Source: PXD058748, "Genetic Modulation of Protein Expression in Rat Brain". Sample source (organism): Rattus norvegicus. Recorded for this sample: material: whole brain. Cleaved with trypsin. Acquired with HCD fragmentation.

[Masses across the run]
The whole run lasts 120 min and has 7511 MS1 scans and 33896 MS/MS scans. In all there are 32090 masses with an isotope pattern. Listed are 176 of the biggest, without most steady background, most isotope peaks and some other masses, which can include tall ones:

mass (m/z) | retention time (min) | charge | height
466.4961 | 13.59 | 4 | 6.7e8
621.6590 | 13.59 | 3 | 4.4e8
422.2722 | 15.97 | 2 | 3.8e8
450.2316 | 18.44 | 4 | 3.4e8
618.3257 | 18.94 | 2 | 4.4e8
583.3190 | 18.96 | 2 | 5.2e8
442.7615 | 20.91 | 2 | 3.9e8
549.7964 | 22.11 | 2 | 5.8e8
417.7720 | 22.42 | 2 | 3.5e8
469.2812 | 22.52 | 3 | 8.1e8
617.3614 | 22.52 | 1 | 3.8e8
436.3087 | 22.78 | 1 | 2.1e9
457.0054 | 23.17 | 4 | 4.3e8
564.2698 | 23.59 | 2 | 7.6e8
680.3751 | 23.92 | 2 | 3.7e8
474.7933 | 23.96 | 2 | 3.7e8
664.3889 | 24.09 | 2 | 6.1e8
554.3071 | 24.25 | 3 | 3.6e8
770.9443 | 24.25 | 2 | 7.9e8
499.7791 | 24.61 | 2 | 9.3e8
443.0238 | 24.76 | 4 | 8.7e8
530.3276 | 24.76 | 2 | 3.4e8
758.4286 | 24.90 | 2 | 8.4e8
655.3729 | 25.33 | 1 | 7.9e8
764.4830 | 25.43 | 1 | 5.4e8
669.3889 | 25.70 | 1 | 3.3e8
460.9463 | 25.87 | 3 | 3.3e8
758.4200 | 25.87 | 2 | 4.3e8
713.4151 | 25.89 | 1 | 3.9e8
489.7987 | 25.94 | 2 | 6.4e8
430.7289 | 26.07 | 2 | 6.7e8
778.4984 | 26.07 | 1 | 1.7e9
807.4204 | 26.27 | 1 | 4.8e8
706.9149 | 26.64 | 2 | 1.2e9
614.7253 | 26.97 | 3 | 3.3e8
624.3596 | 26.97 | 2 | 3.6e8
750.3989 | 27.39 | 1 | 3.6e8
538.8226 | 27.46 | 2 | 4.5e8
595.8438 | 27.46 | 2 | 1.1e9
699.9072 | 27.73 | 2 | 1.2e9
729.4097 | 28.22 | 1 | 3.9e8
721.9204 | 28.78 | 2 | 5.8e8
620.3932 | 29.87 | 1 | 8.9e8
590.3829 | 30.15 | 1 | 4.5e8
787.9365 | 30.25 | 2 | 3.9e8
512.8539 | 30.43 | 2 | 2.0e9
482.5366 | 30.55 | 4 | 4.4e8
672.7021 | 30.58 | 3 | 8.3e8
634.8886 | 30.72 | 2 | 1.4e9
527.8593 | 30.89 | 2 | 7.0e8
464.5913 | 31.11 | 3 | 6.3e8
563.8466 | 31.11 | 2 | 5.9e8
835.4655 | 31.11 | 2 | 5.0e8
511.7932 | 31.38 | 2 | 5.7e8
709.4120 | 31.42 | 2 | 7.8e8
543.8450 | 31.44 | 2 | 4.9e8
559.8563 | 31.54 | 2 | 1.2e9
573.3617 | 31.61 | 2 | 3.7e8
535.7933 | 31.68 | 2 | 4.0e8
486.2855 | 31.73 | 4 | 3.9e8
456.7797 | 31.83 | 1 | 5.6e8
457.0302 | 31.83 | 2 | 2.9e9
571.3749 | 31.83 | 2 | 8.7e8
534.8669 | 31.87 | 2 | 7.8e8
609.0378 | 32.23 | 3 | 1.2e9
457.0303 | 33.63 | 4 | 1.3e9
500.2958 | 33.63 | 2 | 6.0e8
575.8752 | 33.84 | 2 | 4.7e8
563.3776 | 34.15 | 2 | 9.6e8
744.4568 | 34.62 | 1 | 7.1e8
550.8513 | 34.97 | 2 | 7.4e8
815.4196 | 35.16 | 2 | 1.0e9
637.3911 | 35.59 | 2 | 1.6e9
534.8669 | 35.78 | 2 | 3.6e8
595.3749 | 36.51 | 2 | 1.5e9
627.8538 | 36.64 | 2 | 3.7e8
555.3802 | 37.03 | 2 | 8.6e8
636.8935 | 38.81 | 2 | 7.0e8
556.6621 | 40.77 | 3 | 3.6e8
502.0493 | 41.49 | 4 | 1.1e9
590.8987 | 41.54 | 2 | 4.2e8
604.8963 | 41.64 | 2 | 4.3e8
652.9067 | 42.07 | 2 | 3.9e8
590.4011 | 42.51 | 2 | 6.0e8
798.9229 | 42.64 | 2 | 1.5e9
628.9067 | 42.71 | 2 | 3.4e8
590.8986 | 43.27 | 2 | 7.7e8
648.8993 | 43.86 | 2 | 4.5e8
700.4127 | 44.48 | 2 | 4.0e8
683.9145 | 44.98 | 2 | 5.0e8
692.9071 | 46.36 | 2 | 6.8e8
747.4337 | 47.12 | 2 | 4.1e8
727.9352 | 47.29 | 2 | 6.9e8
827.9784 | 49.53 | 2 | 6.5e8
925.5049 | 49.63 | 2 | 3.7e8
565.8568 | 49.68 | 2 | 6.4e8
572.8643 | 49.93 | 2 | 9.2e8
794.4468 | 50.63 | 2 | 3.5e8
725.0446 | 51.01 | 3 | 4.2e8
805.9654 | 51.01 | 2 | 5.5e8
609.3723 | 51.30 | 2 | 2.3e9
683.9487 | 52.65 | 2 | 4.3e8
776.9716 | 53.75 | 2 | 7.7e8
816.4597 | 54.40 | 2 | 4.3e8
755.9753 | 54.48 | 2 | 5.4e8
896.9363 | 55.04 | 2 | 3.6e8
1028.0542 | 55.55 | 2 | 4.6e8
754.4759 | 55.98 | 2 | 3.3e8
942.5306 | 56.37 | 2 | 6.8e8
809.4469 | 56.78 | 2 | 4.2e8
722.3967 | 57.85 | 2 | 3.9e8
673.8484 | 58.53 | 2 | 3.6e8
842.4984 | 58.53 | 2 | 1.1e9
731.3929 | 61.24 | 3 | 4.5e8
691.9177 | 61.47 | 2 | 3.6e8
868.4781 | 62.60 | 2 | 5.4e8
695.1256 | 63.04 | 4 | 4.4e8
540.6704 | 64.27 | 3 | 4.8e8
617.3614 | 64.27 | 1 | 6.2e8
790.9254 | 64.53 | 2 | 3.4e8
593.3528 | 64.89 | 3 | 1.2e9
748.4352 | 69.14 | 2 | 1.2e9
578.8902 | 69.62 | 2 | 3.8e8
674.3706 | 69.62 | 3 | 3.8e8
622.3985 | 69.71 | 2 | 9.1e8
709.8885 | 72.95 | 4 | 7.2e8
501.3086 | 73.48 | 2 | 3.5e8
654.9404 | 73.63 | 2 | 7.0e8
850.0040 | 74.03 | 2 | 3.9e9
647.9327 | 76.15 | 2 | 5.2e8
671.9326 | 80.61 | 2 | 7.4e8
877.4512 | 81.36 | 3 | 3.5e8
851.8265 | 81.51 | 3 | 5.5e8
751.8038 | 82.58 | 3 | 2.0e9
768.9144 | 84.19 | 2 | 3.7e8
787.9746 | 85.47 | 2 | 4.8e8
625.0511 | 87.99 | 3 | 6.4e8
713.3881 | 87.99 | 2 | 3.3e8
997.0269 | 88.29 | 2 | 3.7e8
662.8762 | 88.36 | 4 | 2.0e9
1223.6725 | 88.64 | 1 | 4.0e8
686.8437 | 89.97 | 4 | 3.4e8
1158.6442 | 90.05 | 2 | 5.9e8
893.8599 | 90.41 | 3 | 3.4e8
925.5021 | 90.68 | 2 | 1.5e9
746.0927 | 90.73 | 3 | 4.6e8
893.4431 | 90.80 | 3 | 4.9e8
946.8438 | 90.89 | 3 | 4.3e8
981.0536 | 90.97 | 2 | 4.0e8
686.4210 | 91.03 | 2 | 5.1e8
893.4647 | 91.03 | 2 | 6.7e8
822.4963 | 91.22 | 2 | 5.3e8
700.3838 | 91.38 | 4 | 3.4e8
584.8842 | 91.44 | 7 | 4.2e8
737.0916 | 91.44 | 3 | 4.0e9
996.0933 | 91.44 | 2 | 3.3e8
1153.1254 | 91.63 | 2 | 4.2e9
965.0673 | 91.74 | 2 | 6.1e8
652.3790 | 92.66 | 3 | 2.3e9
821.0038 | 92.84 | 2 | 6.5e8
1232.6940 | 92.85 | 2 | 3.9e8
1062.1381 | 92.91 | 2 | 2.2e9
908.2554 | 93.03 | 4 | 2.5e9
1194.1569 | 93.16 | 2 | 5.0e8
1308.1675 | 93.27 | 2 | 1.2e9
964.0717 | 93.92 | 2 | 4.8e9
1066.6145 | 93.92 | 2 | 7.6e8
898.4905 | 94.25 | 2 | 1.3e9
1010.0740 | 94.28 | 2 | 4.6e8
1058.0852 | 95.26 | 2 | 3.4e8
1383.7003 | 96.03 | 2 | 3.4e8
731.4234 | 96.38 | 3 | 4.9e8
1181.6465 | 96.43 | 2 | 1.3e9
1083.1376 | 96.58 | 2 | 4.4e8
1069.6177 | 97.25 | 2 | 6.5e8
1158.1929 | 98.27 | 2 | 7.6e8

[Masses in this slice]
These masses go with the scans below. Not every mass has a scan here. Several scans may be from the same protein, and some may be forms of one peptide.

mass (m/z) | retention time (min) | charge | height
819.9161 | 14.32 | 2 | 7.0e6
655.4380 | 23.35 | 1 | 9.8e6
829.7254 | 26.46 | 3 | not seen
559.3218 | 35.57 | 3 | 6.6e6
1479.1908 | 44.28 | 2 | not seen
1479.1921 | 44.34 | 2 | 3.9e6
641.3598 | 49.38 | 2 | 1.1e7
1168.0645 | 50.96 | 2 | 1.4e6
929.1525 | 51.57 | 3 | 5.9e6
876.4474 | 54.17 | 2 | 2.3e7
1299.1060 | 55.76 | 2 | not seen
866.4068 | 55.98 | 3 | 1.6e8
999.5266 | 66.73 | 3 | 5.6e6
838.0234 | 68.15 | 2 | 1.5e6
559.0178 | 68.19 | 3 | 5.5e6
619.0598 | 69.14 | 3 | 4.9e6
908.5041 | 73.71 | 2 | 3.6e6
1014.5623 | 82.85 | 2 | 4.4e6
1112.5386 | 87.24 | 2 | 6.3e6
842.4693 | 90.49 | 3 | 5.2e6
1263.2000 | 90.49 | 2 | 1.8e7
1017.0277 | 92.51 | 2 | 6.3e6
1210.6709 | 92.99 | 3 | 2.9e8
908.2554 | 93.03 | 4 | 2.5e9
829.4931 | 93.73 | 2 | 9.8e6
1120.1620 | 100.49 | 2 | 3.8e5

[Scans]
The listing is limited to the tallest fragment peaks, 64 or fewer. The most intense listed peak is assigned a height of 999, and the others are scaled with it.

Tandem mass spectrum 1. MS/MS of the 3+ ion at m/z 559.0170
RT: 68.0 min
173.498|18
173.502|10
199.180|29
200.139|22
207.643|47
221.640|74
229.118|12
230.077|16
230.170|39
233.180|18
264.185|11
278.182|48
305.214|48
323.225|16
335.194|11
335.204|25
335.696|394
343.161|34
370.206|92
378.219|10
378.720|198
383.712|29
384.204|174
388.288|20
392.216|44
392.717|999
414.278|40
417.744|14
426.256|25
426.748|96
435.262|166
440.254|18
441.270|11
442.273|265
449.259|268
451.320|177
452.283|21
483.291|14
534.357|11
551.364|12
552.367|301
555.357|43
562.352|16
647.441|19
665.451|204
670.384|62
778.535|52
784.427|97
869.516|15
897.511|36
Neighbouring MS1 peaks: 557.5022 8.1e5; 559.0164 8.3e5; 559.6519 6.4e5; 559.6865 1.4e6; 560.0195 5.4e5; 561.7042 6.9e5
Peptide: (+304.21)-HLDNLLLTK(+304.21) 0.99
From: Phosphatidylinositol 3-kinase catalytic subunit type 3 (Pik3c3, O88763)
Peak annotations: 451.320 = y1 +K(+304.21), 552.367 = y2 +T, 665.451 = y3 +L, 778.535 = y4 +L, 442.273 = b1 +(+304.21)-H, 221.640 = b1^2, 555.357 = b2 +L, 278.182 = b2^2, 670.384 = b3 +D, 335.696 = b3^2, 784.427 = b4 +N, 392.717 = b4^2, 897.511 = b5 +L, 449.259 = b5^2, 534.357 = y2-H2O, 647.441 = y3-H2O, 383.712 = b4-H2O^2, 384.204 = b4-NH3^2, 440.254 = b5-H2O^2, 414.278 = a1, 869.516 = a5, 229.118 = int(LD), 230.077 = int(DN), 343.161 = int(LDN), 305.214 = whole tag

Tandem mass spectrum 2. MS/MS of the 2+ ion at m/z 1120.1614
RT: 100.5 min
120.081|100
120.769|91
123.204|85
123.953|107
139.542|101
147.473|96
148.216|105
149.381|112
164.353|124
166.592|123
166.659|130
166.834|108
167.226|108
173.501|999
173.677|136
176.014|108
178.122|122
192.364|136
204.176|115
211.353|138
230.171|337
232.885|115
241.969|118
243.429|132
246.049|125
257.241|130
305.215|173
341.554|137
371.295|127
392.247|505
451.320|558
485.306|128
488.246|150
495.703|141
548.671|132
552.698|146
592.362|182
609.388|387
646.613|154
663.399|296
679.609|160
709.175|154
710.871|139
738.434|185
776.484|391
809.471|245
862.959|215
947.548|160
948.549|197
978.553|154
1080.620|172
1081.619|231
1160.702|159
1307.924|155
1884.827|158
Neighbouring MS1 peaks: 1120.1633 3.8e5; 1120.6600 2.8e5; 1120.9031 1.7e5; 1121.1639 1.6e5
Peptide: (+304.21)-SLSALGNVISALAEGTK(+304.21) 0.99
From: Kinesin heavy chain isoform 5C (Kif5c, P56536) (or a close relative)
Peak annotations: 451.320 = y1 +K(+304.21), 609.388 = y3 +GT, 738.434 = y4 +E, 809.471 = y5 +A, 1080.620 = y8 +SAL, 392.247 = b1 +(+304.21)-S, 592.362 = b3 +LS, 663.399 = b4 +A, 776.484 = b5 +L, 947.548 = b7 +GN, 305.215 = whole tag, 1081.619 = y8 13C

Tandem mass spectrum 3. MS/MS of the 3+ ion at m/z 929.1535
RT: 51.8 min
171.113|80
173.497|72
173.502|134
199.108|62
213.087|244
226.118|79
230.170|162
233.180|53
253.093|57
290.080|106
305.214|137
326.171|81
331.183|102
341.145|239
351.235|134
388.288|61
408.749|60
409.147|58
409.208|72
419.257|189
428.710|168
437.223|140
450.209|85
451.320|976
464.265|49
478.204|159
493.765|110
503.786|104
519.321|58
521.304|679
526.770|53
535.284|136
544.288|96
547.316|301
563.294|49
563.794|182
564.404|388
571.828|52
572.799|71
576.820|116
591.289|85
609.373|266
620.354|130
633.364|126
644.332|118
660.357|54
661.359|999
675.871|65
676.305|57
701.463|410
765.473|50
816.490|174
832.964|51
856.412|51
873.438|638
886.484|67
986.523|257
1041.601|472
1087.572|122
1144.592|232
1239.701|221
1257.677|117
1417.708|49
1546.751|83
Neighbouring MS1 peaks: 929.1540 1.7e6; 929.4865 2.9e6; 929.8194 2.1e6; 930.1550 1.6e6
Peptide: (+304.21)-NQNPDLTGLC(+57.02)EPTPQDHIK(+304.21) 0.99
From: E3 ubiquitin-protein ligase CBL (Cbl, A0A8I6G3R2)
Peak annotations: 451.320 = y1 +K(+304.21), 564.404 = y2 +I, 701.463 = y3 +H, 351.235 = y3^2, 816.490 = y4 +D, 408.749 = y4^2, 1041.601 = y6 +PQ, 521.304 = y6^2, 571.828 = y7^2 +T, 1239.701 = y8 +P, 620.354 = y8^2, 419.257 = b1 +(+304.21)-N, 547.316 = b2 +Q, 661.359 = b3 +N, 873.438 = b5 +PD, 986.523 = b6 +L, 1087.572 = b7 +T, 1144.592 = b8 +G, 1257.677 = b9 +L, 1417.708 = b10 +C(+57.02), 1546.751 = b11 +E, 464.265 = y5-NH3^2, 675.871 = y9-H2O^2, 644.332 = b3-NH3, 856.412 = b5-NH3, 519.321 = a2, 633.364 = a3, 171.113 = int(GL), 199.108 = int(PT), 213.087 = int(PD), 226.118 = int(PQ), 253.093 = int(DH), 290.080 = int(C(+57.02)E), 326.171 = int(PDL), 341.145 = int(PQD), 478.204 = int(PQDH), 591.289 = int(PQDHI), 676.305 = int(PTPQDH), 305.214 = whole tag

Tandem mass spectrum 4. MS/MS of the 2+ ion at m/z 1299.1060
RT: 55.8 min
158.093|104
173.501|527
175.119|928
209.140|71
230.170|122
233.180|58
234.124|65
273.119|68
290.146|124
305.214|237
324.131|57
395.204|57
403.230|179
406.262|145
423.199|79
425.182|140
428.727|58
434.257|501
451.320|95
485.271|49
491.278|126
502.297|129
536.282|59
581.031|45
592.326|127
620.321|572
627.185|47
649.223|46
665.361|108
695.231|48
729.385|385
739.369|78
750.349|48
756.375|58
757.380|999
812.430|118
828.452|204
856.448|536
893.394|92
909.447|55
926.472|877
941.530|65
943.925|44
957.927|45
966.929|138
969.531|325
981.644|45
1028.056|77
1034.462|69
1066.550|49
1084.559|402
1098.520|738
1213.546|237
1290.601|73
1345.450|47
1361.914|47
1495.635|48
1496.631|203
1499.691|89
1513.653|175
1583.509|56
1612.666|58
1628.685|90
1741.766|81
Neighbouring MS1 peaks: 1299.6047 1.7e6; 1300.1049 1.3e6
Peptide: (+304.21)-EGEHVIDQGDDGDNFYVIDR 0.99
From: cAMP-dependent protein kinase type II-beta regulatory subunit (Prkar2b, P12369)
Peak annotations: 175.119 = y1 +R, 290.146 = y2 +D, 403.230 = y3 +I, 502.297 = y4 +V, 665.361 = y5 +Y, 812.430 = y6 +F, 926.472 = y7 +N, 1098.520 = y9 +GD, 1213.546 = y10 +D, 1513.653 = y13 +QGD, 1628.685 = y14 +D, 1741.766 = y15 +I, 434.257 = b1 +(+304.21)-E, 491.278 = b2 +G, 620.321 = b3 +E, 757.380 = b4 +H, 856.448 = b5 +V, 969.531 = b6 +I, 1084.559 = b7 +D, 1499.691 = b11, 750.349 = b11^2, 893.394 = b14^2 +GDN, 966.929 = b15^2 +F, 158.093 = y1-NH3, 273.119 = y2-NH3, 485.271 = y4-NH3, 909.447 = y7-NH3, 1495.635 = y13-H2O, 1496.631 = y13-NH3, 739.369 = b4-H2O, 1066.550 = b7-H2O, 957.927 = b15-H2O^2, 406.262 = a1, 592.326 = a3, 729.385 = a4, 828.452 = a5, 1290.601 = parent-NH3^2, 324.131 = int(GEH), 423.199 = int(GEHV), 425.182 = int(NFY), 305.214 = whole tag

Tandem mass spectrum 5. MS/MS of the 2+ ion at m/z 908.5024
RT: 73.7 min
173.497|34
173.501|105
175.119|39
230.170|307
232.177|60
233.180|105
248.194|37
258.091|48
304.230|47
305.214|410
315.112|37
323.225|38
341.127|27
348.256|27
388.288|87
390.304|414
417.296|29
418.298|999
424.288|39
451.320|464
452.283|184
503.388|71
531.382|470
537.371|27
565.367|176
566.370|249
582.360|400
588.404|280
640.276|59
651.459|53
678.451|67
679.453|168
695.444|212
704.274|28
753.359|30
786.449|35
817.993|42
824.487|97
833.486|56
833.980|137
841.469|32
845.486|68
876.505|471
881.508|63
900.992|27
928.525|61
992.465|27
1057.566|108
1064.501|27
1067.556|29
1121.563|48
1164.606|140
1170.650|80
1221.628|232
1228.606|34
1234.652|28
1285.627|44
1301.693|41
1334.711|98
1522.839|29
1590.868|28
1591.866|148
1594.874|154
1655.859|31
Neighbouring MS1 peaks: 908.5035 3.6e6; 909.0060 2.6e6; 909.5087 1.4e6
Peptide: (+304.21)-LLGPC(+57.02)M(+15.99)EIMK(+304.21) 0.99
From: cAMP-dependent protein kinase type II-beta regulatory subunit (Prkar2b, P12369)
Peak annotations: 451.320 = y1 +K(+304.21), 582.360 = y2 +M, 695.444 = y3 +I, 824.487 = y4 +E, 1228.606 = y7 +PC(+57.02)M(+15.99), 1285.627 = y8 +G, 418.298 = b1 +(+304.21)-L, 531.382 = b2 +L, 588.404 = b3 +G, 845.486 = b5 +PC(+57.02), 1121.563 = b7 +M(+15.99)E, 1234.652 = b8 +I, 1067.556 = y6-CH4SO, 1164.606 = y7-CH4SO, 1221.628 = y8-CH4SO, 1334.711 = y9-CH4SO, 928.525 = b6-CH4SO, 1057.566 = b7-CH4SO, 1170.650 = b8-CH4SO, 1301.693 = b9-CH4SO, 390.304 = a1, 503.388 = a2, 876.505 = parent-CH4SO^2, 258.091 = int(PC(+57.02)), 315.112 = int(GPC(+57.02)), 305.214 = whole tag

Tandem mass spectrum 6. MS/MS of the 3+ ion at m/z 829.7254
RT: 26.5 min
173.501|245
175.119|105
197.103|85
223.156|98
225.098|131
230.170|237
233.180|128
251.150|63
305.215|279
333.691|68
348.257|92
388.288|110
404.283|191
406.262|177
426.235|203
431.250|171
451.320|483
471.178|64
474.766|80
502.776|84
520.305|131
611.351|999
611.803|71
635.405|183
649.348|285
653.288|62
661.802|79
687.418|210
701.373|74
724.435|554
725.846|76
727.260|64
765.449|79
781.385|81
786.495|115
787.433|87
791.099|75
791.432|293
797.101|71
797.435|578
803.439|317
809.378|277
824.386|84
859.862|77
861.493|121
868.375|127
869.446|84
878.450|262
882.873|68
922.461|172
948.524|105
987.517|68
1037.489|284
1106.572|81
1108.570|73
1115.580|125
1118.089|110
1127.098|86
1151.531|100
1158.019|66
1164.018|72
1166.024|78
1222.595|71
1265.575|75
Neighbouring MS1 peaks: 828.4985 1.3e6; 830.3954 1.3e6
Peptide: (+304.21)-TNEC(+57.02)LDNNGGC(+57.02)SHIC(+57.02)K(+304.21) 0.99
From: Low-density lipoprotein receptor (Ldlr, P35952)
Peak annotations: 451.320 = y1 +K(+304.21), 611.351 = y2 +C(+57.02), 724.435 = y3 +I, 861.493 = y4 +H, 431.250 = y4^2, 948.524 = y5 +S, 474.766 = y5^2, 1222.595 = y8 +GGC(+57.02), 611.803 = y8^2, 725.846 = y10^2 +NN, 406.262 = b1 +(+304.21)-T, 520.305 = b2 +N, 649.348 = b3 +E, 809.378 = b4 +C(+57.02), 922.461 = b5 +L, 1037.489 = b6 +D, 1151.531 = b7 +N, 1265.575 = b8 +N, 781.385 = a4, 197.103 = int(SH-CO), 223.156 = int(HI-CO), 225.098 = int(SH), 251.150 = int(HI), 305.215 = whole tag

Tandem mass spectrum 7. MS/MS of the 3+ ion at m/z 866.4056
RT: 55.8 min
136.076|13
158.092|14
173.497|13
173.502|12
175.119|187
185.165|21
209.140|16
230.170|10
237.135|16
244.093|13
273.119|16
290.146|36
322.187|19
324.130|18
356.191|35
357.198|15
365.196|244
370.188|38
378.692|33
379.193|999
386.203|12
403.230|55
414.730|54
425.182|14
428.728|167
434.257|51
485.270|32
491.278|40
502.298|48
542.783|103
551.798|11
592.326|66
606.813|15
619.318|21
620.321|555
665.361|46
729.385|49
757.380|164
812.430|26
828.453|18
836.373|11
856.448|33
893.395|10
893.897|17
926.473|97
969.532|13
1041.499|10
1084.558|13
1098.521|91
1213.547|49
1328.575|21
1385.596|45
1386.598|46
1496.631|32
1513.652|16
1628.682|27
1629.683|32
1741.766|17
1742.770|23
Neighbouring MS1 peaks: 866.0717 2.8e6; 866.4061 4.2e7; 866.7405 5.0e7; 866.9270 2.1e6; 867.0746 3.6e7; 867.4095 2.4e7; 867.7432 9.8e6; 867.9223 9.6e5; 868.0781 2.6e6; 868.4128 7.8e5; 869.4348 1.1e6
The same neutral mass as scan 4, in a different charge state and at about the same time. Recurring here: that scan's y5, y6, y7, y9, y10, y13, y14 and y15.
Peptide: (+304.21)-EGEHVIDQGDDGDNFYVIDR 0.99
From: cAMP-dependent protein kinase type II-beta regulatory subunit (Prkar2b, P12369)
Peak annotations: 175.119 = y1 +R, 290.146 = y2 +D, 403.230 = y3 +I, 502.298 = y4 +V, 665.361 = y5 +Y, 812.430 = y6 +F, 926.473 = y7 +N, 1041.499 = y8 +D, 1098.521 = y9 +G, 1213.547 = y10 +D, 1328.575 = y11 +D, 1385.596 = y12 +G, 1513.652 = y13 +Q, 1628.682 = y14 +D, 1741.766 = y15 +I, 434.257 = b1 +(+304.21)-E, 491.278 = b2 +G, 620.321 = b3 +E, 757.380 = b4 +H, 379.193 = b4^2, 856.448 = b5 +V, 428.728 = b5^2, 969.532 = b6 +I, 485.270 = b6^2, 1084.558 = b7 +D, 542.783 = b7^2, 606.813 = b8^2 +Q, 836.373 = b13^2, 893.395 = b14^2 +N, 158.092 = y1-NH3, 273.119 = y2-NH3, 386.203 = y3-NH3, 1496.631 = y13-NH3, 370.188 = b4-H2O^2, 592.326 = a3, 729.385 = a4, 828.453 = a5, 209.140 = int(HV-CO), 237.135 = int(HV), 244.093 = int(DQ), 324.130 = int(GEH), 425.182 = int(NFY), 136.076 = Y immonium, 893.897 = b14^2 13C, 1386.598 = y12 13C, 1629.683 = y14 13C, 1742.770 = y15 13C

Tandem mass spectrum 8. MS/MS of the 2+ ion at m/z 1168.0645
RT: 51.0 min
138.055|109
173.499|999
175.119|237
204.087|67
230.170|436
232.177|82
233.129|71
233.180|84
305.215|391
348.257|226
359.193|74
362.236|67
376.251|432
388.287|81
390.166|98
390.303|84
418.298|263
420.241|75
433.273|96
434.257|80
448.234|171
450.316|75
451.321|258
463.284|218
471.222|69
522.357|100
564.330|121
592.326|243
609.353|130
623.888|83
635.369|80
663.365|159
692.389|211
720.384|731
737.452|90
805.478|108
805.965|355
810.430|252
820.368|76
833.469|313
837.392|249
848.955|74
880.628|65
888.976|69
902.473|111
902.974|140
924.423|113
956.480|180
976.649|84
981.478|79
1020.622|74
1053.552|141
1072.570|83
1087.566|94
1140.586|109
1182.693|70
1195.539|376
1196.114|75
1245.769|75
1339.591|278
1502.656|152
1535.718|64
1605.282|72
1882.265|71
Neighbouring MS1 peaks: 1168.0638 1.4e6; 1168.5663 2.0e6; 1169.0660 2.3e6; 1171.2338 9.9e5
Peptide: (+304.21)-ASEQIYGSPSSSPYEC(+57.02)LR 0.99
From: Dynactin subunit 1 (Dctn1, P28023)
Peak annotations: 175.119 = y1 +R, 448.234 = y3 +C(+57.02)L, 837.392 = y6 +PYE, 924.423 = y7 +S, 1195.539 = y10 +PSS, 1339.591 = y12 +GS, 1502.656 = y13 +Y, 376.251 = b1 +(+304.21)-A, 463.284 = b2 +S, 592.326 = b3 +E, 720.384 = b4 +Q, 833.469 = b5 +I, 1053.552 = b7 +YG, 1140.586 = b8 +S, 820.368 = y6-NH3, 348.257 = a1, 564.330 = a3, 692.389 = a4, 805.478 = a5, 390.166 = int(PYE), 305.215 = whole tag

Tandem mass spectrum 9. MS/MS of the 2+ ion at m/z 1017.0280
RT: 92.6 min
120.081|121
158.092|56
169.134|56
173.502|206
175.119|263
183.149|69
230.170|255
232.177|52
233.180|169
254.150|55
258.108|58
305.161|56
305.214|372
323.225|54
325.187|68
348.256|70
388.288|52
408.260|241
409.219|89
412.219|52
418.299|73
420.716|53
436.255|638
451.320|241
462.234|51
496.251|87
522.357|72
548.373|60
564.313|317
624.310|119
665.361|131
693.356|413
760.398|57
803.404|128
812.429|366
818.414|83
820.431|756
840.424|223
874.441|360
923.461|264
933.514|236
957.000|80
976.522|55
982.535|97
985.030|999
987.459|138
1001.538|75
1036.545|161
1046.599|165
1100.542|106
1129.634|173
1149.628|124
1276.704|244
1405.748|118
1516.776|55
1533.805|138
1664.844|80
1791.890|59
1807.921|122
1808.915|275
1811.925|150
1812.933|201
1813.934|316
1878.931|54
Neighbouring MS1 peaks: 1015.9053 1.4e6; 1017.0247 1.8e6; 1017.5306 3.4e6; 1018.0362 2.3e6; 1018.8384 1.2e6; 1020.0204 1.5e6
Peptide: (+304.21)-MQEFM(+15.99)ILPVGASSFR 0.99
From: Alpha-enolase (Eno1, P04764)
Peak annotations: 175.119 = y1 +R, 409.219 = y3 +SF, 496.251 = y4 +S, 624.310 = y6 +GA, 820.431 = y8 +PV, 933.514 = y9 +L, 1046.599 = y10 +I, 436.255 = b1 +(+304.21)-M, 564.313 = b2 +Q, 693.356 = b3 +E, 840.424 = b4 +F, 987.459 = b5 +M(+15.99), 1100.542 = b6 +I, 158.092 = y1-NH3, 305.161 = y2-NH3, 803.404 = y8-NH3, 1129.634 = y11-CH4SO, 1276.704 = y12-CH4SO, 1405.748 = y13-CH4SO, 1533.805 = y14-CH4SO, 923.461 = b5-CH4SO, 1036.545 = b6-CH4SO, 1149.628 = b7-CH4SO, 408.260 = a1, 665.361 = a3, 812.429 = a4, 985.030 = parent-CH4SO^2, 254.150 = int(PVG), 325.187 = int(PVGA), 412.219 = int(PVGAS), 120.081 = F immonium, 305.214 = whole tag

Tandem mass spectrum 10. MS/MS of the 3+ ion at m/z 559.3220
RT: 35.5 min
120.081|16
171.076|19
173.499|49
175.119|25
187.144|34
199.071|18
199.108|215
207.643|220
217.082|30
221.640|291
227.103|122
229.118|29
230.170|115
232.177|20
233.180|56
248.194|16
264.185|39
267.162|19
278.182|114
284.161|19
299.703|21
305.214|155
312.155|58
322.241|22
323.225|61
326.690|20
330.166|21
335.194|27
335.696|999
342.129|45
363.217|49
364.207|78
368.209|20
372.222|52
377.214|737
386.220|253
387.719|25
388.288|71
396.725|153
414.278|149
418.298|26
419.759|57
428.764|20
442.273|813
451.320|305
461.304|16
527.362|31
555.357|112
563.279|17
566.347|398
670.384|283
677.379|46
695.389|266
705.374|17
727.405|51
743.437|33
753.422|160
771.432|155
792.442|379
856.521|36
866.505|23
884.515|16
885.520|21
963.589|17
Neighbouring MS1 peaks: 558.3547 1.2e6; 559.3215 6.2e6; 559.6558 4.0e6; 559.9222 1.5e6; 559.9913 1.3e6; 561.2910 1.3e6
Peptide: (+304.21)-HLDTIPEDK(+304.21) 0.99
From: Cyclin-dependent kinase 14 (Cdk14, A0A8I6A7V5)
Peak annotations: 451.320 = y1 +K(+304.21), 566.347 = y2 +D, 695.389 = y3 +E, 792.442 = y4 +P, 396.725 = y4^2, 442.273 = b1 +(+304.21)-H, 221.640 = b1^2, 555.357 = b2 +L, 278.182 = b2^2, 670.384 = b3 +D, 335.696 = b3^2, 771.432 = b4 +T, 386.220 = b4^2, 884.515 = b5 +I, 677.379 = y3-H2O, 387.719 = y4-H2O^2, 326.690 = b3-H2O^2, 753.422 = b4-H2O, 377.214 = b4-H2O^2, 866.505 = b5-H2O, 414.278 = a1, 527.362 = a2, 743.437 = a4, 856.521 = a5, 199.071 = int(DT-H2O), 199.108 = int(PE-CO), 217.082 = int(DT), 227.103 = int(PE), 229.118 = int(LD), 312.155 = int(LDT-H2O), 330.166 = int(LDT), 342.129 = int(PED), 305.214 = whole tag

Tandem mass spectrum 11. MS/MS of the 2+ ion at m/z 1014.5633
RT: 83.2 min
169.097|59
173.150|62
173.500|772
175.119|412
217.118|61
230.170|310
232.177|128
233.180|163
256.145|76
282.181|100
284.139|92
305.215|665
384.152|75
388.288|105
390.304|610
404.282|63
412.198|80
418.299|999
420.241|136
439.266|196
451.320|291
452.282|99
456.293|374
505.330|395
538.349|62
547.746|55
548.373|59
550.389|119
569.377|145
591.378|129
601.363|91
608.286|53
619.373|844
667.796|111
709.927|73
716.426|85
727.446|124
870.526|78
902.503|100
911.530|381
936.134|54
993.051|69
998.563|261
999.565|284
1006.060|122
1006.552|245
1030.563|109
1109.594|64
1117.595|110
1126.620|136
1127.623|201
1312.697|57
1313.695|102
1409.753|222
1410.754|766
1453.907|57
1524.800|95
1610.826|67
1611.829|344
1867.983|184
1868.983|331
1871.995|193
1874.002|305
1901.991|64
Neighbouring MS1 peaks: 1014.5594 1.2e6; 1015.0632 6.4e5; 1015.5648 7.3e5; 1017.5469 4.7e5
Peptide: (+304.21)-ISNPWQSPSGTLPALR 0.99
From: Metaxin (LOC295241, A6J6C9)
Peak annotations: 175.119 = y1 +R, 456.293 = y4 +PAL, 569.377 = y5 +L, 727.446 = y7 +GT, 911.530 = y9 +PS, 998.563 = y10 +S, 1126.620 = y11 +Q, 1312.697 = y12 +W, 1409.753 = y13 +P, 1610.826 = y15 +SN, 418.299 = b1 +(+304.21)-I, 505.330 = b2 +S, 619.373 = b3 +N, 716.426 = b4 +P, 902.503 = b5 +W, 1030.563 = b6 +Q, 1117.595 = b7 +S, 439.266 = y4-NH3, 1109.594 = y11-NH3, 601.363 = b3-H2O, 390.304 = a1, 591.378 = a3, 169.097 = int(PA), 256.145 = int(PW-CO), 282.181 = int(LPA), 284.139 = int(PW), 412.198 = int(PWQ), 305.215 = whole tag, 999.565 = y10 13C

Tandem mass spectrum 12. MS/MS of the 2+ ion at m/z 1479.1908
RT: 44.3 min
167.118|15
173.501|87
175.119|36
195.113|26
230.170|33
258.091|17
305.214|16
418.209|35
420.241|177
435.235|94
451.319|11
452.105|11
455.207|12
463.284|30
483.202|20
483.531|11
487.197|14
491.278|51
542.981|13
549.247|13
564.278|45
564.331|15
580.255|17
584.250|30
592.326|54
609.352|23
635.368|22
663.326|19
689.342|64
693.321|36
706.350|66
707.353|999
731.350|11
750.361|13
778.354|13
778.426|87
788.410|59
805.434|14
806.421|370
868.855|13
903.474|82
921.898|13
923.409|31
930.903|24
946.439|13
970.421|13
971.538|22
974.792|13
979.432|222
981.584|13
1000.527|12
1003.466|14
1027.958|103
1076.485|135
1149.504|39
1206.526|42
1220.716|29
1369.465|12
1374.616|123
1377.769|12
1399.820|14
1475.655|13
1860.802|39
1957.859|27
Peptide: (+304.21)-DATDVPPPPC(+57.02)QTPAGPETEEEPYR 0.99
From: Metaxin (LOC295241, A6J6C9)
Peak annotations: 175.119 = y1 +R, 435.235 = y3 +PY, 564.278 = y4 +E, 693.321 = y5 +E, 923.409 = y7 +TE, 1149.504 = y9 +PE, 1206.526 = y10 +G, 1374.616 = y12 +PA, 1475.655 = y13 +T, 1860.802 = y16 +PC(+57.02)Q, 930.903 = y16^2, 1957.859 = y17 +P, 979.432 = y17^2, 1027.958 = y18^2 +P, 1076.485 = y19^2 +P, 420.241 = b1 +(+304.21)-D, 491.278 = b2 +A, 592.326 = b3 +T, 707.353 = b4 +D, 806.421 = b5 +V, 903.474 = b6 +P, 1000.527 = b7 +P, 418.209 = y3-NH3, 921.898 = y16-H2O^2, 970.421 = y17-H2O^2, 689.342 = b4-H2O, 788.410 = b5-H2O, 463.284 = a2, 564.331 = a3, 778.426 = a5, 167.118 = int(PP-CO), 195.113 = int(PP), 258.091 = int(PC(+57.02)), 483.202 = int(PPC(+57.02)Q), 487.197 = int(PC(+57.02)QT), 549.247 = int(PPPPC(+57.02)), 580.255 = int(PPPC(+57.02)Q), 584.250 = int(PPC(+57.02)QT), 305.214 = whole tag

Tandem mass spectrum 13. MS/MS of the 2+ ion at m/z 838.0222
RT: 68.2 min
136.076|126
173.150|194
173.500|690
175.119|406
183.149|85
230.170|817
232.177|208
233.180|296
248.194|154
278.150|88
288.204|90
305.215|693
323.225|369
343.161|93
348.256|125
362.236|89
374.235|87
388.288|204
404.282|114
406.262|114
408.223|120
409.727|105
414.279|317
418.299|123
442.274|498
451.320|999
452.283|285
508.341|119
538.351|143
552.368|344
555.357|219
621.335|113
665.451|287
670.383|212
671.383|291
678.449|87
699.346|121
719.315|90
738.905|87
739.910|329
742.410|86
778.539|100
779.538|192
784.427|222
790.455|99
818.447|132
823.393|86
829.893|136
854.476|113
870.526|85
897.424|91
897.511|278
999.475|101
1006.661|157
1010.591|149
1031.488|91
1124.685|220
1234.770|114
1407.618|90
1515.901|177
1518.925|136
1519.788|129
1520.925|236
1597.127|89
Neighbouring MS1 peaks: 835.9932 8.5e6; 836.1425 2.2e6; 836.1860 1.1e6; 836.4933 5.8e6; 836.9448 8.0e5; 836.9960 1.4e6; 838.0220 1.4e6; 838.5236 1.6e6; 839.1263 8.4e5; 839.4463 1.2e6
Same neutral mass as scan 1, at another charge and at about the same time. Shared peaks include scan 1's b2, b3, b4, b5, y1, y2, y3 and y4.
Peptide: (+304.21)-HLDNLLLTK(+304.21) 0.99
From: Phosphatidylinositol 3-kinase catalytic subunit type 3 (Pik3c3, O88763)
Peak annotations: 451.320 = y1 +K(+304.21), 552.368 = y2 +T, 665.451 = y3 +L, 778.539 = y4 +L, 442.274 = b1 +(+304.21)-H, 555.357 = b2 +L, 670.383 = b3 +D, 784.427 = b4 +N, 897.511 = b5 +L, 1010.591 = b6 +L, 414.279 = a1, 343.161 = int(LDN), 305.215 = whole tag

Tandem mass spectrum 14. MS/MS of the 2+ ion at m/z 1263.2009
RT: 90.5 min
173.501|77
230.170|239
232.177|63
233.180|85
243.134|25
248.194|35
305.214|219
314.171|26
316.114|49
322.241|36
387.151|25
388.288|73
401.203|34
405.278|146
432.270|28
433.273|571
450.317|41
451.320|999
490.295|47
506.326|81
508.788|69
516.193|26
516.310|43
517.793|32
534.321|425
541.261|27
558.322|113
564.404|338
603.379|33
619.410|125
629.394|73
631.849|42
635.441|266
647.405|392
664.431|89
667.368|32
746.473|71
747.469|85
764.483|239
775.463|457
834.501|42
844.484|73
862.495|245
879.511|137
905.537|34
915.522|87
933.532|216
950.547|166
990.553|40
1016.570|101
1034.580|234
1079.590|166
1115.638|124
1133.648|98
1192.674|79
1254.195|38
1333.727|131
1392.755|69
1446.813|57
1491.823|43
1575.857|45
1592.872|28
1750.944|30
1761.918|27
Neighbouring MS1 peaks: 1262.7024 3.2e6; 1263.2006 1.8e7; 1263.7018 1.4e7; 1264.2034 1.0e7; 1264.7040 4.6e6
Peptide: (+304.21)-QTLQSATVEAIEADEAIK(+304.21) 0.99
From: Protein phosphatase 3 catalytic subunit alpha (Ppp3ca, P63329)
Peak annotations: 451.320 = y1 +K(+304.21), 564.404 = y2 +I, 635.441 = y3 +A, 764.483 = y4 +E, 879.511 = y5 +D, 950.547 = y6 +A, 1079.590 = y7 +E, 1192.674 = y8 +I, 1392.755 = y10 +EA, 1491.823 = y11 +V, 1592.872 = y12 +T, 1750.944 = y14 +SA, 433.273 = b1 +(+304.21)-Q, 534.321 = b2 +T, 647.405 = b3 +L, 775.463 = b4 +Q, 862.495 = b5 +S, 933.532 = b6 +A, 1034.580 = b7 +T, 1133.648 = b8 +V, 1333.727 = b10 +EA, 1446.813 = b11 +I, 1575.857 = b12 +E, 1761.918 = b14 +AD, 746.473 = y4-H2O, 516.310 = b2-H2O, 629.394 = b3-H2O, 844.484 = b5-H2O, 915.522 = b6-H2O, 1016.570 = b7-H2O, 1115.638 = b8-H2O, 405.278 = a1, 506.326 = a2, 619.410 = a3, 747.469 = a4, 834.501 = a5, 905.537 = a6, 1254.195 = parent-H2O^2, 243.134 = int(IE), 314.171 = int(EAI), 316.114 = int(EAD), 387.151 = int(ADEA), 401.203 = int(ATVE), 305.214 = whole tag

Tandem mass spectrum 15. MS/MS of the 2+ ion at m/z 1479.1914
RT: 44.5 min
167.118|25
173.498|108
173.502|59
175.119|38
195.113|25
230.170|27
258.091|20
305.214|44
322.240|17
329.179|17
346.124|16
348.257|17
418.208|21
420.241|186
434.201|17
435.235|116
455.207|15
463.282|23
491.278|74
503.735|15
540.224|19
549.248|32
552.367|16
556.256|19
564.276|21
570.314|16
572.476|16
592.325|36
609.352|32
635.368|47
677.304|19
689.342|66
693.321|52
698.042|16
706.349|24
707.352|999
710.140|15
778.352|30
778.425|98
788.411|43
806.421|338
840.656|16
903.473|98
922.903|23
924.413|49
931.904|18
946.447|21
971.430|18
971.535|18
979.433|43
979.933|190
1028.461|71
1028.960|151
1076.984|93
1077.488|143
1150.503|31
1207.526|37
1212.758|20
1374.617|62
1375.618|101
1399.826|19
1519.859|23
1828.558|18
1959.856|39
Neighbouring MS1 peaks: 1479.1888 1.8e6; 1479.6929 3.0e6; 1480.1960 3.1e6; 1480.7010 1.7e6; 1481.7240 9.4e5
Same precursor as scan 12 and at about the same time. Recurring here: scan 12's b5, b6, y1, y3, y4, y5, y12 and y17^2.
Peptide: (+304.21)-DATDVPPPPC(+57.02)QTPAGPETEEEPYR 0.99
From: Metaxin (LOC295241, A6J6C9)
Peak annotations: 175.119 = y1 +R, 435.235 = y3 +PY, 564.276 = y4 +E, 693.321 = y5 +E, 1374.617 = y12, 979.433 = y17^2, 420.241 = b1 +(+304.21)-D, 491.278 = b2 +A, 592.325 = b3 +T, 707.352 = b4 +D, 806.421 = b5 +V, 903.473 = b6 +P, 418.208 = y3-NH3, 689.342 = b4-H2O, 788.411 = b5-H2O, 463.282 = a2, 778.425 = a5, 167.118 = int(PP-CO), 195.113 = int(PP), 258.091 = int(PC(+57.02)), 549.248 = int(PPPPC(+57.02)), 677.304 = int(PPPPC(+57.02)Q), 305.214 = whole tag, 1375.618 = y12 13C

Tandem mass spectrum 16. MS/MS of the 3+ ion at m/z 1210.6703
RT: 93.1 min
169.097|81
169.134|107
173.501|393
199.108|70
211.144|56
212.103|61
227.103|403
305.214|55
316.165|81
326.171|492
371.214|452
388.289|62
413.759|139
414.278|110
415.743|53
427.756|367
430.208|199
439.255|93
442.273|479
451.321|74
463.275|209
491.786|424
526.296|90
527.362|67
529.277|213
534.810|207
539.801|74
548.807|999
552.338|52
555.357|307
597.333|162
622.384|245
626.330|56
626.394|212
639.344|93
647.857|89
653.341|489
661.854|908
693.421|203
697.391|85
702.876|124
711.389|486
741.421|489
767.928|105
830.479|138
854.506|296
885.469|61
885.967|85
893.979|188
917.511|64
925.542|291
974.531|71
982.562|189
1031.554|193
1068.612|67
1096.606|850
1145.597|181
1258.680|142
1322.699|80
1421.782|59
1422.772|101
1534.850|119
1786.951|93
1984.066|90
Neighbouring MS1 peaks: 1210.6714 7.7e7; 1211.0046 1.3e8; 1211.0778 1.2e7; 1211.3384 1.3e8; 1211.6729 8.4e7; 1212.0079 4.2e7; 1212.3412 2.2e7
Peptide: (+304.21)-HIADLAGNPEVILPVPAFNVINGGSHAGNK(+304.21) 0.99
From: Alpha-enolase (Eno1, P04764)
Peak annotations: 451.321 = y1 +K(+304.21), 622.384 = y3 +GN, 693.421 = y4 +A, 830.479 = y5 +H, 415.743 = y5^2, 917.511 = y6 +S, 974.531 = y7 +G, 1031.554 = y8 +G, 1145.597 = y9 +N, 1258.680 = y10 +I, 1786.951 = y15, 893.979 = y15^2, 442.273 = b1 +(+304.21)-H, 555.357 = b2 +I, 626.394 = b3 +A, 741.421 = b4 +D, 371.214 = b4^2, 854.506 = b5 +L, 427.756 = b5^2, 925.542 = b6 +A, 463.275 = b6^2, 982.562 = b7 +G, 491.786 = b7^2, 1096.606 = b8 +N, 548.807 = b8^2, 597.333 = b9^2 +P, 1322.699 = b10 +E, 661.854 = b10^2, 1421.782 = b11 +V, 711.389 = b11^2, 1534.850 = b12 +I, 767.928 = b12^2, 885.469 = y15-NH3^2, 539.801 = b8-H2O^2, 653.341 = b10-NH3^2, 702.876 = b11-NH3^2, 414.278 = a1, 527.362 = a2, 1068.612 = a8, 169.097 = int(PA), 199.108 = int(PE-CO), 211.144 = int(LP), 212.103 = int(NP), 227.103 = int(PE), 316.165 = int(PAF), 326.171 = int(PEV), 430.208 = int(PAFN), 439.255 = int(PEVI), 529.277 = int(PAFNV), 552.338 = int(PEVIL), 626.330 = int(PVPAFN), 305.214 = whole tag, 885.967 = y15-NH3^2 13C

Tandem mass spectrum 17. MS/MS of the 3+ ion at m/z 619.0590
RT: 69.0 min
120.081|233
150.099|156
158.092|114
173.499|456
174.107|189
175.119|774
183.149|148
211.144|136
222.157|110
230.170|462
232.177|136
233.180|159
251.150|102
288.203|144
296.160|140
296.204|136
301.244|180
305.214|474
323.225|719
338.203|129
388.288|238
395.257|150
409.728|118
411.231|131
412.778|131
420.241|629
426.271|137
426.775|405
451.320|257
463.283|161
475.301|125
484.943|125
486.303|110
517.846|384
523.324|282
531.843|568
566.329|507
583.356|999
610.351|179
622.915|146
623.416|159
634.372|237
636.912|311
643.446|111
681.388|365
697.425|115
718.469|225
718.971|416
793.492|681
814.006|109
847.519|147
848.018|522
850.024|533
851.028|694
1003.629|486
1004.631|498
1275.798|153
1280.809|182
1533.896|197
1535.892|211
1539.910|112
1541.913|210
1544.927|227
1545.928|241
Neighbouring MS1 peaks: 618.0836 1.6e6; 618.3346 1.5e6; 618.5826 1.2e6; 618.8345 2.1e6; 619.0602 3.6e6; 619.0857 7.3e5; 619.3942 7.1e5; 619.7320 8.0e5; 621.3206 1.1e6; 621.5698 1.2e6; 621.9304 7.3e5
Peptide: (+304.21)-DK(+304.21)PLPIPPTLR 0.99
From: E3 ubiquitin-protein ligase CBL (Cbl, A0A8I6G3R2)
Peak annotations: 175.119 = y1 +R, 288.203 = y2 +L, 486.303 = y4 +PT, 583.356 = y5 +P, 793.492 = y7 +PI, 1003.629 = y9 +PL, 718.469 = y10^2 +K(+304.21), 420.241 = b1 +(+304.21)-D, 426.775 = b2^2 +K(+304.21), 475.301 = b3^2 +P, 531.843 = b4^2 +L, 636.912 = b6^2 +PI, 158.092 = y1-NH3, 566.329 = y5-NH3, 296.160 = int(PPT), 643.446 = int(K(+304.21)PL), 305.214 = whole tag, 1004.631 = y9 13C

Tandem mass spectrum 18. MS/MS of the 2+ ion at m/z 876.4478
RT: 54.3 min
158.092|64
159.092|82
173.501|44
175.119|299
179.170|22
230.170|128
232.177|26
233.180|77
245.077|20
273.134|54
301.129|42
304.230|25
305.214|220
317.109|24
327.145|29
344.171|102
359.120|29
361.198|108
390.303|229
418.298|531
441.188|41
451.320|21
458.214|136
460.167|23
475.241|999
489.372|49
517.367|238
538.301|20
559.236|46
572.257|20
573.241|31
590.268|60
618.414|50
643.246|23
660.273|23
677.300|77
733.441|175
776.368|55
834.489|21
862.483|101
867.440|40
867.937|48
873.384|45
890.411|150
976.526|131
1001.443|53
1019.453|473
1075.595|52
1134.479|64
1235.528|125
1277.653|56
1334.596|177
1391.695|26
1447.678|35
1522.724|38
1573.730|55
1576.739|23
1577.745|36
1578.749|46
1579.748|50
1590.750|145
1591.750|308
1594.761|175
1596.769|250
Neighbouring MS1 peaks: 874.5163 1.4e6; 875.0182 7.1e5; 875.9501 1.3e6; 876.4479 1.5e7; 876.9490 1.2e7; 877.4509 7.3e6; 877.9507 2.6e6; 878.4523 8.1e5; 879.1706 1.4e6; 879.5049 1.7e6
Peptide: (+304.21)-LVTDENVSDNWR 0.99
From: Low molecular weight phosphotyrosine protein phosphatase (Acp1, P41498)
Peak annotations: 175.119 = y1 +R, 361.198 = y2 +W, 475.241 = y3 +N, 590.268 = y4 +D, 677.300 = y5 +S, 776.368 = y6 +V, 890.411 = y7 +N, 1019.453 = y8 +E, 1134.479 = y9 +D, 1235.528 = y10 +T, 1334.596 = y11 +V, 418.298 = b1 +(+304.21)-L, 517.367 = b2 +V, 618.414 = b3 +T, 733.441 = b4 +D, 862.483 = b5 +E, 976.526 = b6 +N, 1075.595 = b7 +V, 1277.653 = b9 +SD, 1391.695 = b10 +N, 158.092 = y1-NH3, 344.171 = y2-NH3, 458.214 = y3-NH3, 572.257 = y4-H2O, 573.241 = y4-NH3, 660.273 = y5-NH3, 873.384 = y7-NH3, 1001.443 = y8-H2O, 559.236 = y9-NH3^2, 390.303 = a1, 489.372 = a2, 834.489 = a5, 867.440 = parent-H2O^2, 867.937 = parent-NH3^2, 245.077 = int(DE), 273.134 = int(NW-CO), 301.129 = int(NW), 317.109 = int(SDN), 359.120 = int(DEN), 460.167 = int(TDEN), 159.092 = W immonium, 305.214 = whole tag

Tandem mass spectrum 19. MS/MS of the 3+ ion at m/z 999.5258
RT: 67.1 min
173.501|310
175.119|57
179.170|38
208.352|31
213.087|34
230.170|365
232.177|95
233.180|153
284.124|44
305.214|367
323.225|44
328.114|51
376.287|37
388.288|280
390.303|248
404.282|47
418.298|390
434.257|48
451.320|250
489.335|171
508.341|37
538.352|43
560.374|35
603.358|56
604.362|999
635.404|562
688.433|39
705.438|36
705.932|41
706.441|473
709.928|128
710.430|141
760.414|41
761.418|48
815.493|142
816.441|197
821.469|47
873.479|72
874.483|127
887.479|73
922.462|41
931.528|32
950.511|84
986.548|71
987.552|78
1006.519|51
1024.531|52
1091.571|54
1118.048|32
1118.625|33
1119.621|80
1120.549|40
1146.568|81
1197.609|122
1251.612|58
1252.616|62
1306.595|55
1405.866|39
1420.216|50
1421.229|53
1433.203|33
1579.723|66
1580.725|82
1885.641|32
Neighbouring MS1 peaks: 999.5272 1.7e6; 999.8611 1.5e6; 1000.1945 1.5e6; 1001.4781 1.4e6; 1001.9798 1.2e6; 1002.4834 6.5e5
Peptide: (+304.21)-IADPDAVK(+304.21)PDDWDEDAPSK(+304.21) 0.99
From: Calnexin (Canx, P35565)
Peak annotations: 451.320 = y1 +K(+304.21), 538.352 = y2 +S, 635.404 = y3 +P, 706.441 = y4 +A, 821.469 = y5 +D, 950.511 = y6 +E, 1251.612 = y8 +WD, 418.298 = b1 +(+304.21)-I, 489.335 = b2 +A, 604.362 = b3 +D, 816.441 = b5 +PD, 887.479 = b6 +A, 986.548 = b7 +V, 709.928 = b8^2 +K(+304.21), 873.479 = b11^2 +PDD, 688.433 = y4-H2O, 390.303 = a1, 213.087 = int(DP), 284.124 = int(ADP), 328.114 = int(DPD), 760.414 = int(K(+304.21)PDD), 815.493 = int(PDAVK(+304.21)), 305.214 = whole tag, 710.430 = b8^2 13C, 987.552 = b7 13C, 1252.616 = y8 13C

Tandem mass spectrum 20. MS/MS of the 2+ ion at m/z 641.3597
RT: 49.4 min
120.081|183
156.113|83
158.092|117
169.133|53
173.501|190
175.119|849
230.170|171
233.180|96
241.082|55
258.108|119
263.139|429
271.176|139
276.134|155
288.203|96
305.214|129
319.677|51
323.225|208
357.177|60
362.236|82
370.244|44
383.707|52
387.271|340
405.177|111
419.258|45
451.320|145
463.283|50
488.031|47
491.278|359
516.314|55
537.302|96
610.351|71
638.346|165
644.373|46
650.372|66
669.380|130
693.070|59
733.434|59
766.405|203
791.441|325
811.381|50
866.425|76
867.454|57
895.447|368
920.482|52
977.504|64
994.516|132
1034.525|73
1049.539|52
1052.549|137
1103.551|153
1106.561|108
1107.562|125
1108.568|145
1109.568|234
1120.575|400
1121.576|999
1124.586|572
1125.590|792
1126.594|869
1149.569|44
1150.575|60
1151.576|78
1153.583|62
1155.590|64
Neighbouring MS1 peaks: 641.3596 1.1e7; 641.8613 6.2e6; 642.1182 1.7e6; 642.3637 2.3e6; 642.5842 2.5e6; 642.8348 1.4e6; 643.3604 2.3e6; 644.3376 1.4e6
Peptide: (+304.21)-GEFQEVLR 0.99
From: Transducin beta-like protein 2 (Tbl2, A6J0E6)
Peak annotations: 175.119 = y1 +R, 288.203 = y2 +L, 387.271 = y3 +V, 516.314 = y4 +E, 644.373 = y5 +Q, 791.441 = y6 +F, 920.482 = y7 +E, 362.236 = b1 +(+304.21)-G, 491.278 = b2 +E, 638.346 = b3 +F, 766.405 = b4 +Q, 895.447 = b5 +E, 994.516 = b6 +V, 158.092 = y1-NH3, 271.176 = y2-NH3, 370.244 = y3-NH3, 463.283 = a2, 610.351 = a3, 867.454 = a5, 357.177 = int(QEV), 405.177 = int(EFQ), 120.081 = F immonium, 305.214 = whole tag

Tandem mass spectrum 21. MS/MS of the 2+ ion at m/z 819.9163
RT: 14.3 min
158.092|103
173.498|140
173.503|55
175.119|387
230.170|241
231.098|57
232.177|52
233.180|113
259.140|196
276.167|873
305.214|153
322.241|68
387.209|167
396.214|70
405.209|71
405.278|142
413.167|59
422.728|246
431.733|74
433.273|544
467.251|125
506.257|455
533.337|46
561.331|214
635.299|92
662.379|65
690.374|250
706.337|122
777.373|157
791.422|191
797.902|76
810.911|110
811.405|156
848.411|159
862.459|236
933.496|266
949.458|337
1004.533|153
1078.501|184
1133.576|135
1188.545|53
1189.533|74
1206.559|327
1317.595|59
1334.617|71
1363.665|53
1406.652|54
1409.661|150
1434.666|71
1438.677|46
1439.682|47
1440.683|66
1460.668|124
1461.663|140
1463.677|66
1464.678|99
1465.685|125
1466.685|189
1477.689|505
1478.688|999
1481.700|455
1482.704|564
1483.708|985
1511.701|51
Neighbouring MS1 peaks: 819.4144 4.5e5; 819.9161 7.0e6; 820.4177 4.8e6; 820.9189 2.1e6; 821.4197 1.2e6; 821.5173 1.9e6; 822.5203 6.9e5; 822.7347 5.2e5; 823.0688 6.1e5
Peptide: (+304.21)-QQETAAAETETR 0.99
From: Neurosecretory protein VGF (Vgf, P20156)
Peak annotations: 175.119 = y1 +R, 276.167 = y2 +T, 405.209 = y3 +E, 506.257 = y4 +T, 635.299 = y5 +E, 706.337 = y6 +A, 777.373 = y7 +A, 848.411 = y8 +A, 949.458 = y9 +T, 1078.501 = y10 +E, 1206.559 = y11 +Q, 433.273 = b1 +(+304.21)-Q, 561.331 = b2 +Q, 690.374 = b3 +E, 791.422 = b4 +T, 862.459 = b5 +A, 933.496 = b6 +A, 1004.533 = b7 +A, 1133.576 = b8 +E, 1363.665 = b10 +TE, 158.092 = y1-NH3, 259.140 = y2-NH3, 1188.545 = y11-H2O, 1189.533 = y11-NH3, 405.278 = a1, 533.337 = a2, 662.379 = a3, 810.911 = parent-H2O^2, 811.405 = parent-NH3^2, 231.098 = int(ET), 305.214 = whole tag

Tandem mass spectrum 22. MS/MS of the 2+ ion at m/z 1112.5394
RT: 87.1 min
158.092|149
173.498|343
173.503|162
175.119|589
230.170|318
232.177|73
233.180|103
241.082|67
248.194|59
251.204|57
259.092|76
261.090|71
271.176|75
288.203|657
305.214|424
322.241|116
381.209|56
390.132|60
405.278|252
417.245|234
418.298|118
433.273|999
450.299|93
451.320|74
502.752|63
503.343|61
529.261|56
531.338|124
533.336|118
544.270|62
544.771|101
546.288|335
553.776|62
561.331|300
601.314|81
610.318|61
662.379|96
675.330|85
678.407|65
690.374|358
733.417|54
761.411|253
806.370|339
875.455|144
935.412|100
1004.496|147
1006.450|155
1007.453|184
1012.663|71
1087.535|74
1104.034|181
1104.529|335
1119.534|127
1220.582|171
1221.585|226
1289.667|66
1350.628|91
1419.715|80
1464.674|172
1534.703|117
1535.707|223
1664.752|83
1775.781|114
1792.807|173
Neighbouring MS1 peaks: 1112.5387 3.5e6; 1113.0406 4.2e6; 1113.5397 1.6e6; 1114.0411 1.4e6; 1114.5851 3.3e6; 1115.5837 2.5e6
Peptide: (+304.21)-QQEANETLAEMEEELR 0.99
From: Vesicle transport through interaction with t-SNAREs homolog 1B (Vti1b, P58200)
Peak annotations: 175.119 = y1 +R, 288.203 = y2 +L, 417.245 = y3 +E, 546.288 = y4 +E, 675.330 = y5 +E, 806.370 = y6 +M, 935.412 = y7 +E, 1006.450 = y8 +A, 1119.534 = y9 +L, 1220.582 = y10 +T, 1534.703 = y13 +ANE, 433.273 = b1 +(+304.21)-Q, 561.331 = b2 +Q, 690.374 = b3 +E, 761.411 = b4 +A, 875.455 = b5 +N, 1004.496 = b6 +E, 1289.667 = b9 +TLA, 158.092 = y1-NH3, 271.176 = y2-NH3, 529.261 = y4-NH3, 1087.535 = b7-H2O, 405.278 = a1, 533.336 = a2, 662.379 = a3, 733.417 = a4, 1104.034 = parent-NH3^2, 241.082 = int(EE-H2O), 259.092 = int(EE), 261.090 = int(EM), 390.132 = int(EME), 305.214 = whole tag, 1007.453 = y8 13C, 1104.529 = parent-NH3^2 13C, 1221.585 = y10 13C

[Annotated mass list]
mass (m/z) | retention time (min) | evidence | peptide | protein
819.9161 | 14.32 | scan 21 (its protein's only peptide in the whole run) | (+304.21)-QQETAAAETETR | Vgf (rests on one peptide)
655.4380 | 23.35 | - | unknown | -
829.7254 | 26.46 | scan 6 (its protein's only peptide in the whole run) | (+304.21)-TNEC(+57.02)LDNNGGC(+57.02)SHIC(+57.02)K(+304.21) | Ldlr (rests on one peptide)
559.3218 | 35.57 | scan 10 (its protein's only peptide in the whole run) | (+304.21)-HLDTIPEDK(+304.21) | Cdk14 (rests on one peptide)
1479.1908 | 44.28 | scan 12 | (+304.21)-DATDVPPPPC(+57.02)QTPAGPETEEEPYR | Metaxin (A6J6C9)
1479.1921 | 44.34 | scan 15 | (+304.21)-DATDVPPPPC(+57.02)QTPAGPETEEEPYR | Metaxin (A6J6C9)
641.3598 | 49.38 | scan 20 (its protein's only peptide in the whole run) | (+304.21)-GEFQEVLR | Tbl2 (rests on one peptide)
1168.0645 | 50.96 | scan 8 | (+304.21)-ASEQIYGSPSSSPYEC(+57.02)LR | Dctn1
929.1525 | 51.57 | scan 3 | (+304.21)-NQNPDLTGLC(+57.02)EPTPQDHIK(+304.21) | Cbl
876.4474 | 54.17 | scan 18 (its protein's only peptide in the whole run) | (+304.21)-LVTDENVSDNWR | Acp1 (rests on one peptide)
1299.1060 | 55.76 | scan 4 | (+304.21)-EGEHVIDQGDDGDNFYVIDR | Prkar2b
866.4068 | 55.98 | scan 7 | (+304.21)-EGEHVIDQGDDGDNFYVIDR | Prkar2b
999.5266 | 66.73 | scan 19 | (+304.21)-IADPDAVK(+304.21)PDDWDEDAPSK(+304.21) | Canx
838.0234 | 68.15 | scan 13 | (+304.21)-HLDNLLLTK(+304.21) | Pik3c3
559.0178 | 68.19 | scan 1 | (+304.21)-HLDNLLLTK(+304.21) | Pik3c3
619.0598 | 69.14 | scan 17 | (+304.21)-DK(+304.21)PLPIPPTLR | Cbl
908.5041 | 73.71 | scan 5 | (+304.21)-LLGPC(+57.02)M(+15.99)EIMK(+304.21) | Prkar2b
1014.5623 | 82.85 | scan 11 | (+304.21)-ISNPWQSPSGTLPALR | Metaxin (A6J6C9)
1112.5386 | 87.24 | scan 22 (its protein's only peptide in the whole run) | (+304.21)-QQEANETLAEMEEELR | Vti1b (rests on one peptide)
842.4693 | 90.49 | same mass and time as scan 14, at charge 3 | (+304.21)-QTLQSATVEAIEADEAIK(+304.21) | Ppp3ca
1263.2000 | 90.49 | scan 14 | (+304.21)-QTLQSATVEAIEADEAIK(+304.21) | Ppp3ca
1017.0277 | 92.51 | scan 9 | (+304.21)-MQEFM(+15.99)ILPVGASSFR | Eno1
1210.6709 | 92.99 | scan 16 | (+304.21)-HIADLAGNPEVILPVPAFNVINGGSHAGNK(+304.21) | Eno1
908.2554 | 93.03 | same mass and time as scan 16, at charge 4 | (+304.21)-HIADLAGNPEVILPVPAFNVINGGSHAGNK(+304.21) | Eno1
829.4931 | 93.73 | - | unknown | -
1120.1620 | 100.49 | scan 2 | (+304.21)-SLSALGNVISALAEGTK(+304.21) | Kif5c (or a close relative)

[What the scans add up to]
- Scans 3 and 17: 2 peptides of E3 ubiquitin-protein ligase CBL (Cbl, A0A8I6G3R2). These scans cover residues 343-361 and 529-539 of its 914 residues.
- Scans 4, 5 and 7: 2 peptides of cAMP-dependent protein kinase type II-beta regulatory subunit (Prkar2b, P12369). These scans cover residues 175-194 and 382-391 of its 416 residues.
- Scans 9 and 16: 2 peptides of Alpha-enolase (Eno1, P04764). These scans cover residues 133-162 and 165-179 of its 434 residues.
- Scans 11, 12 and 15: 2 peptides of Metaxin (LOC295241, A6J6C9). These scans cover residues 45-60 and 248-271 of its 321 residues.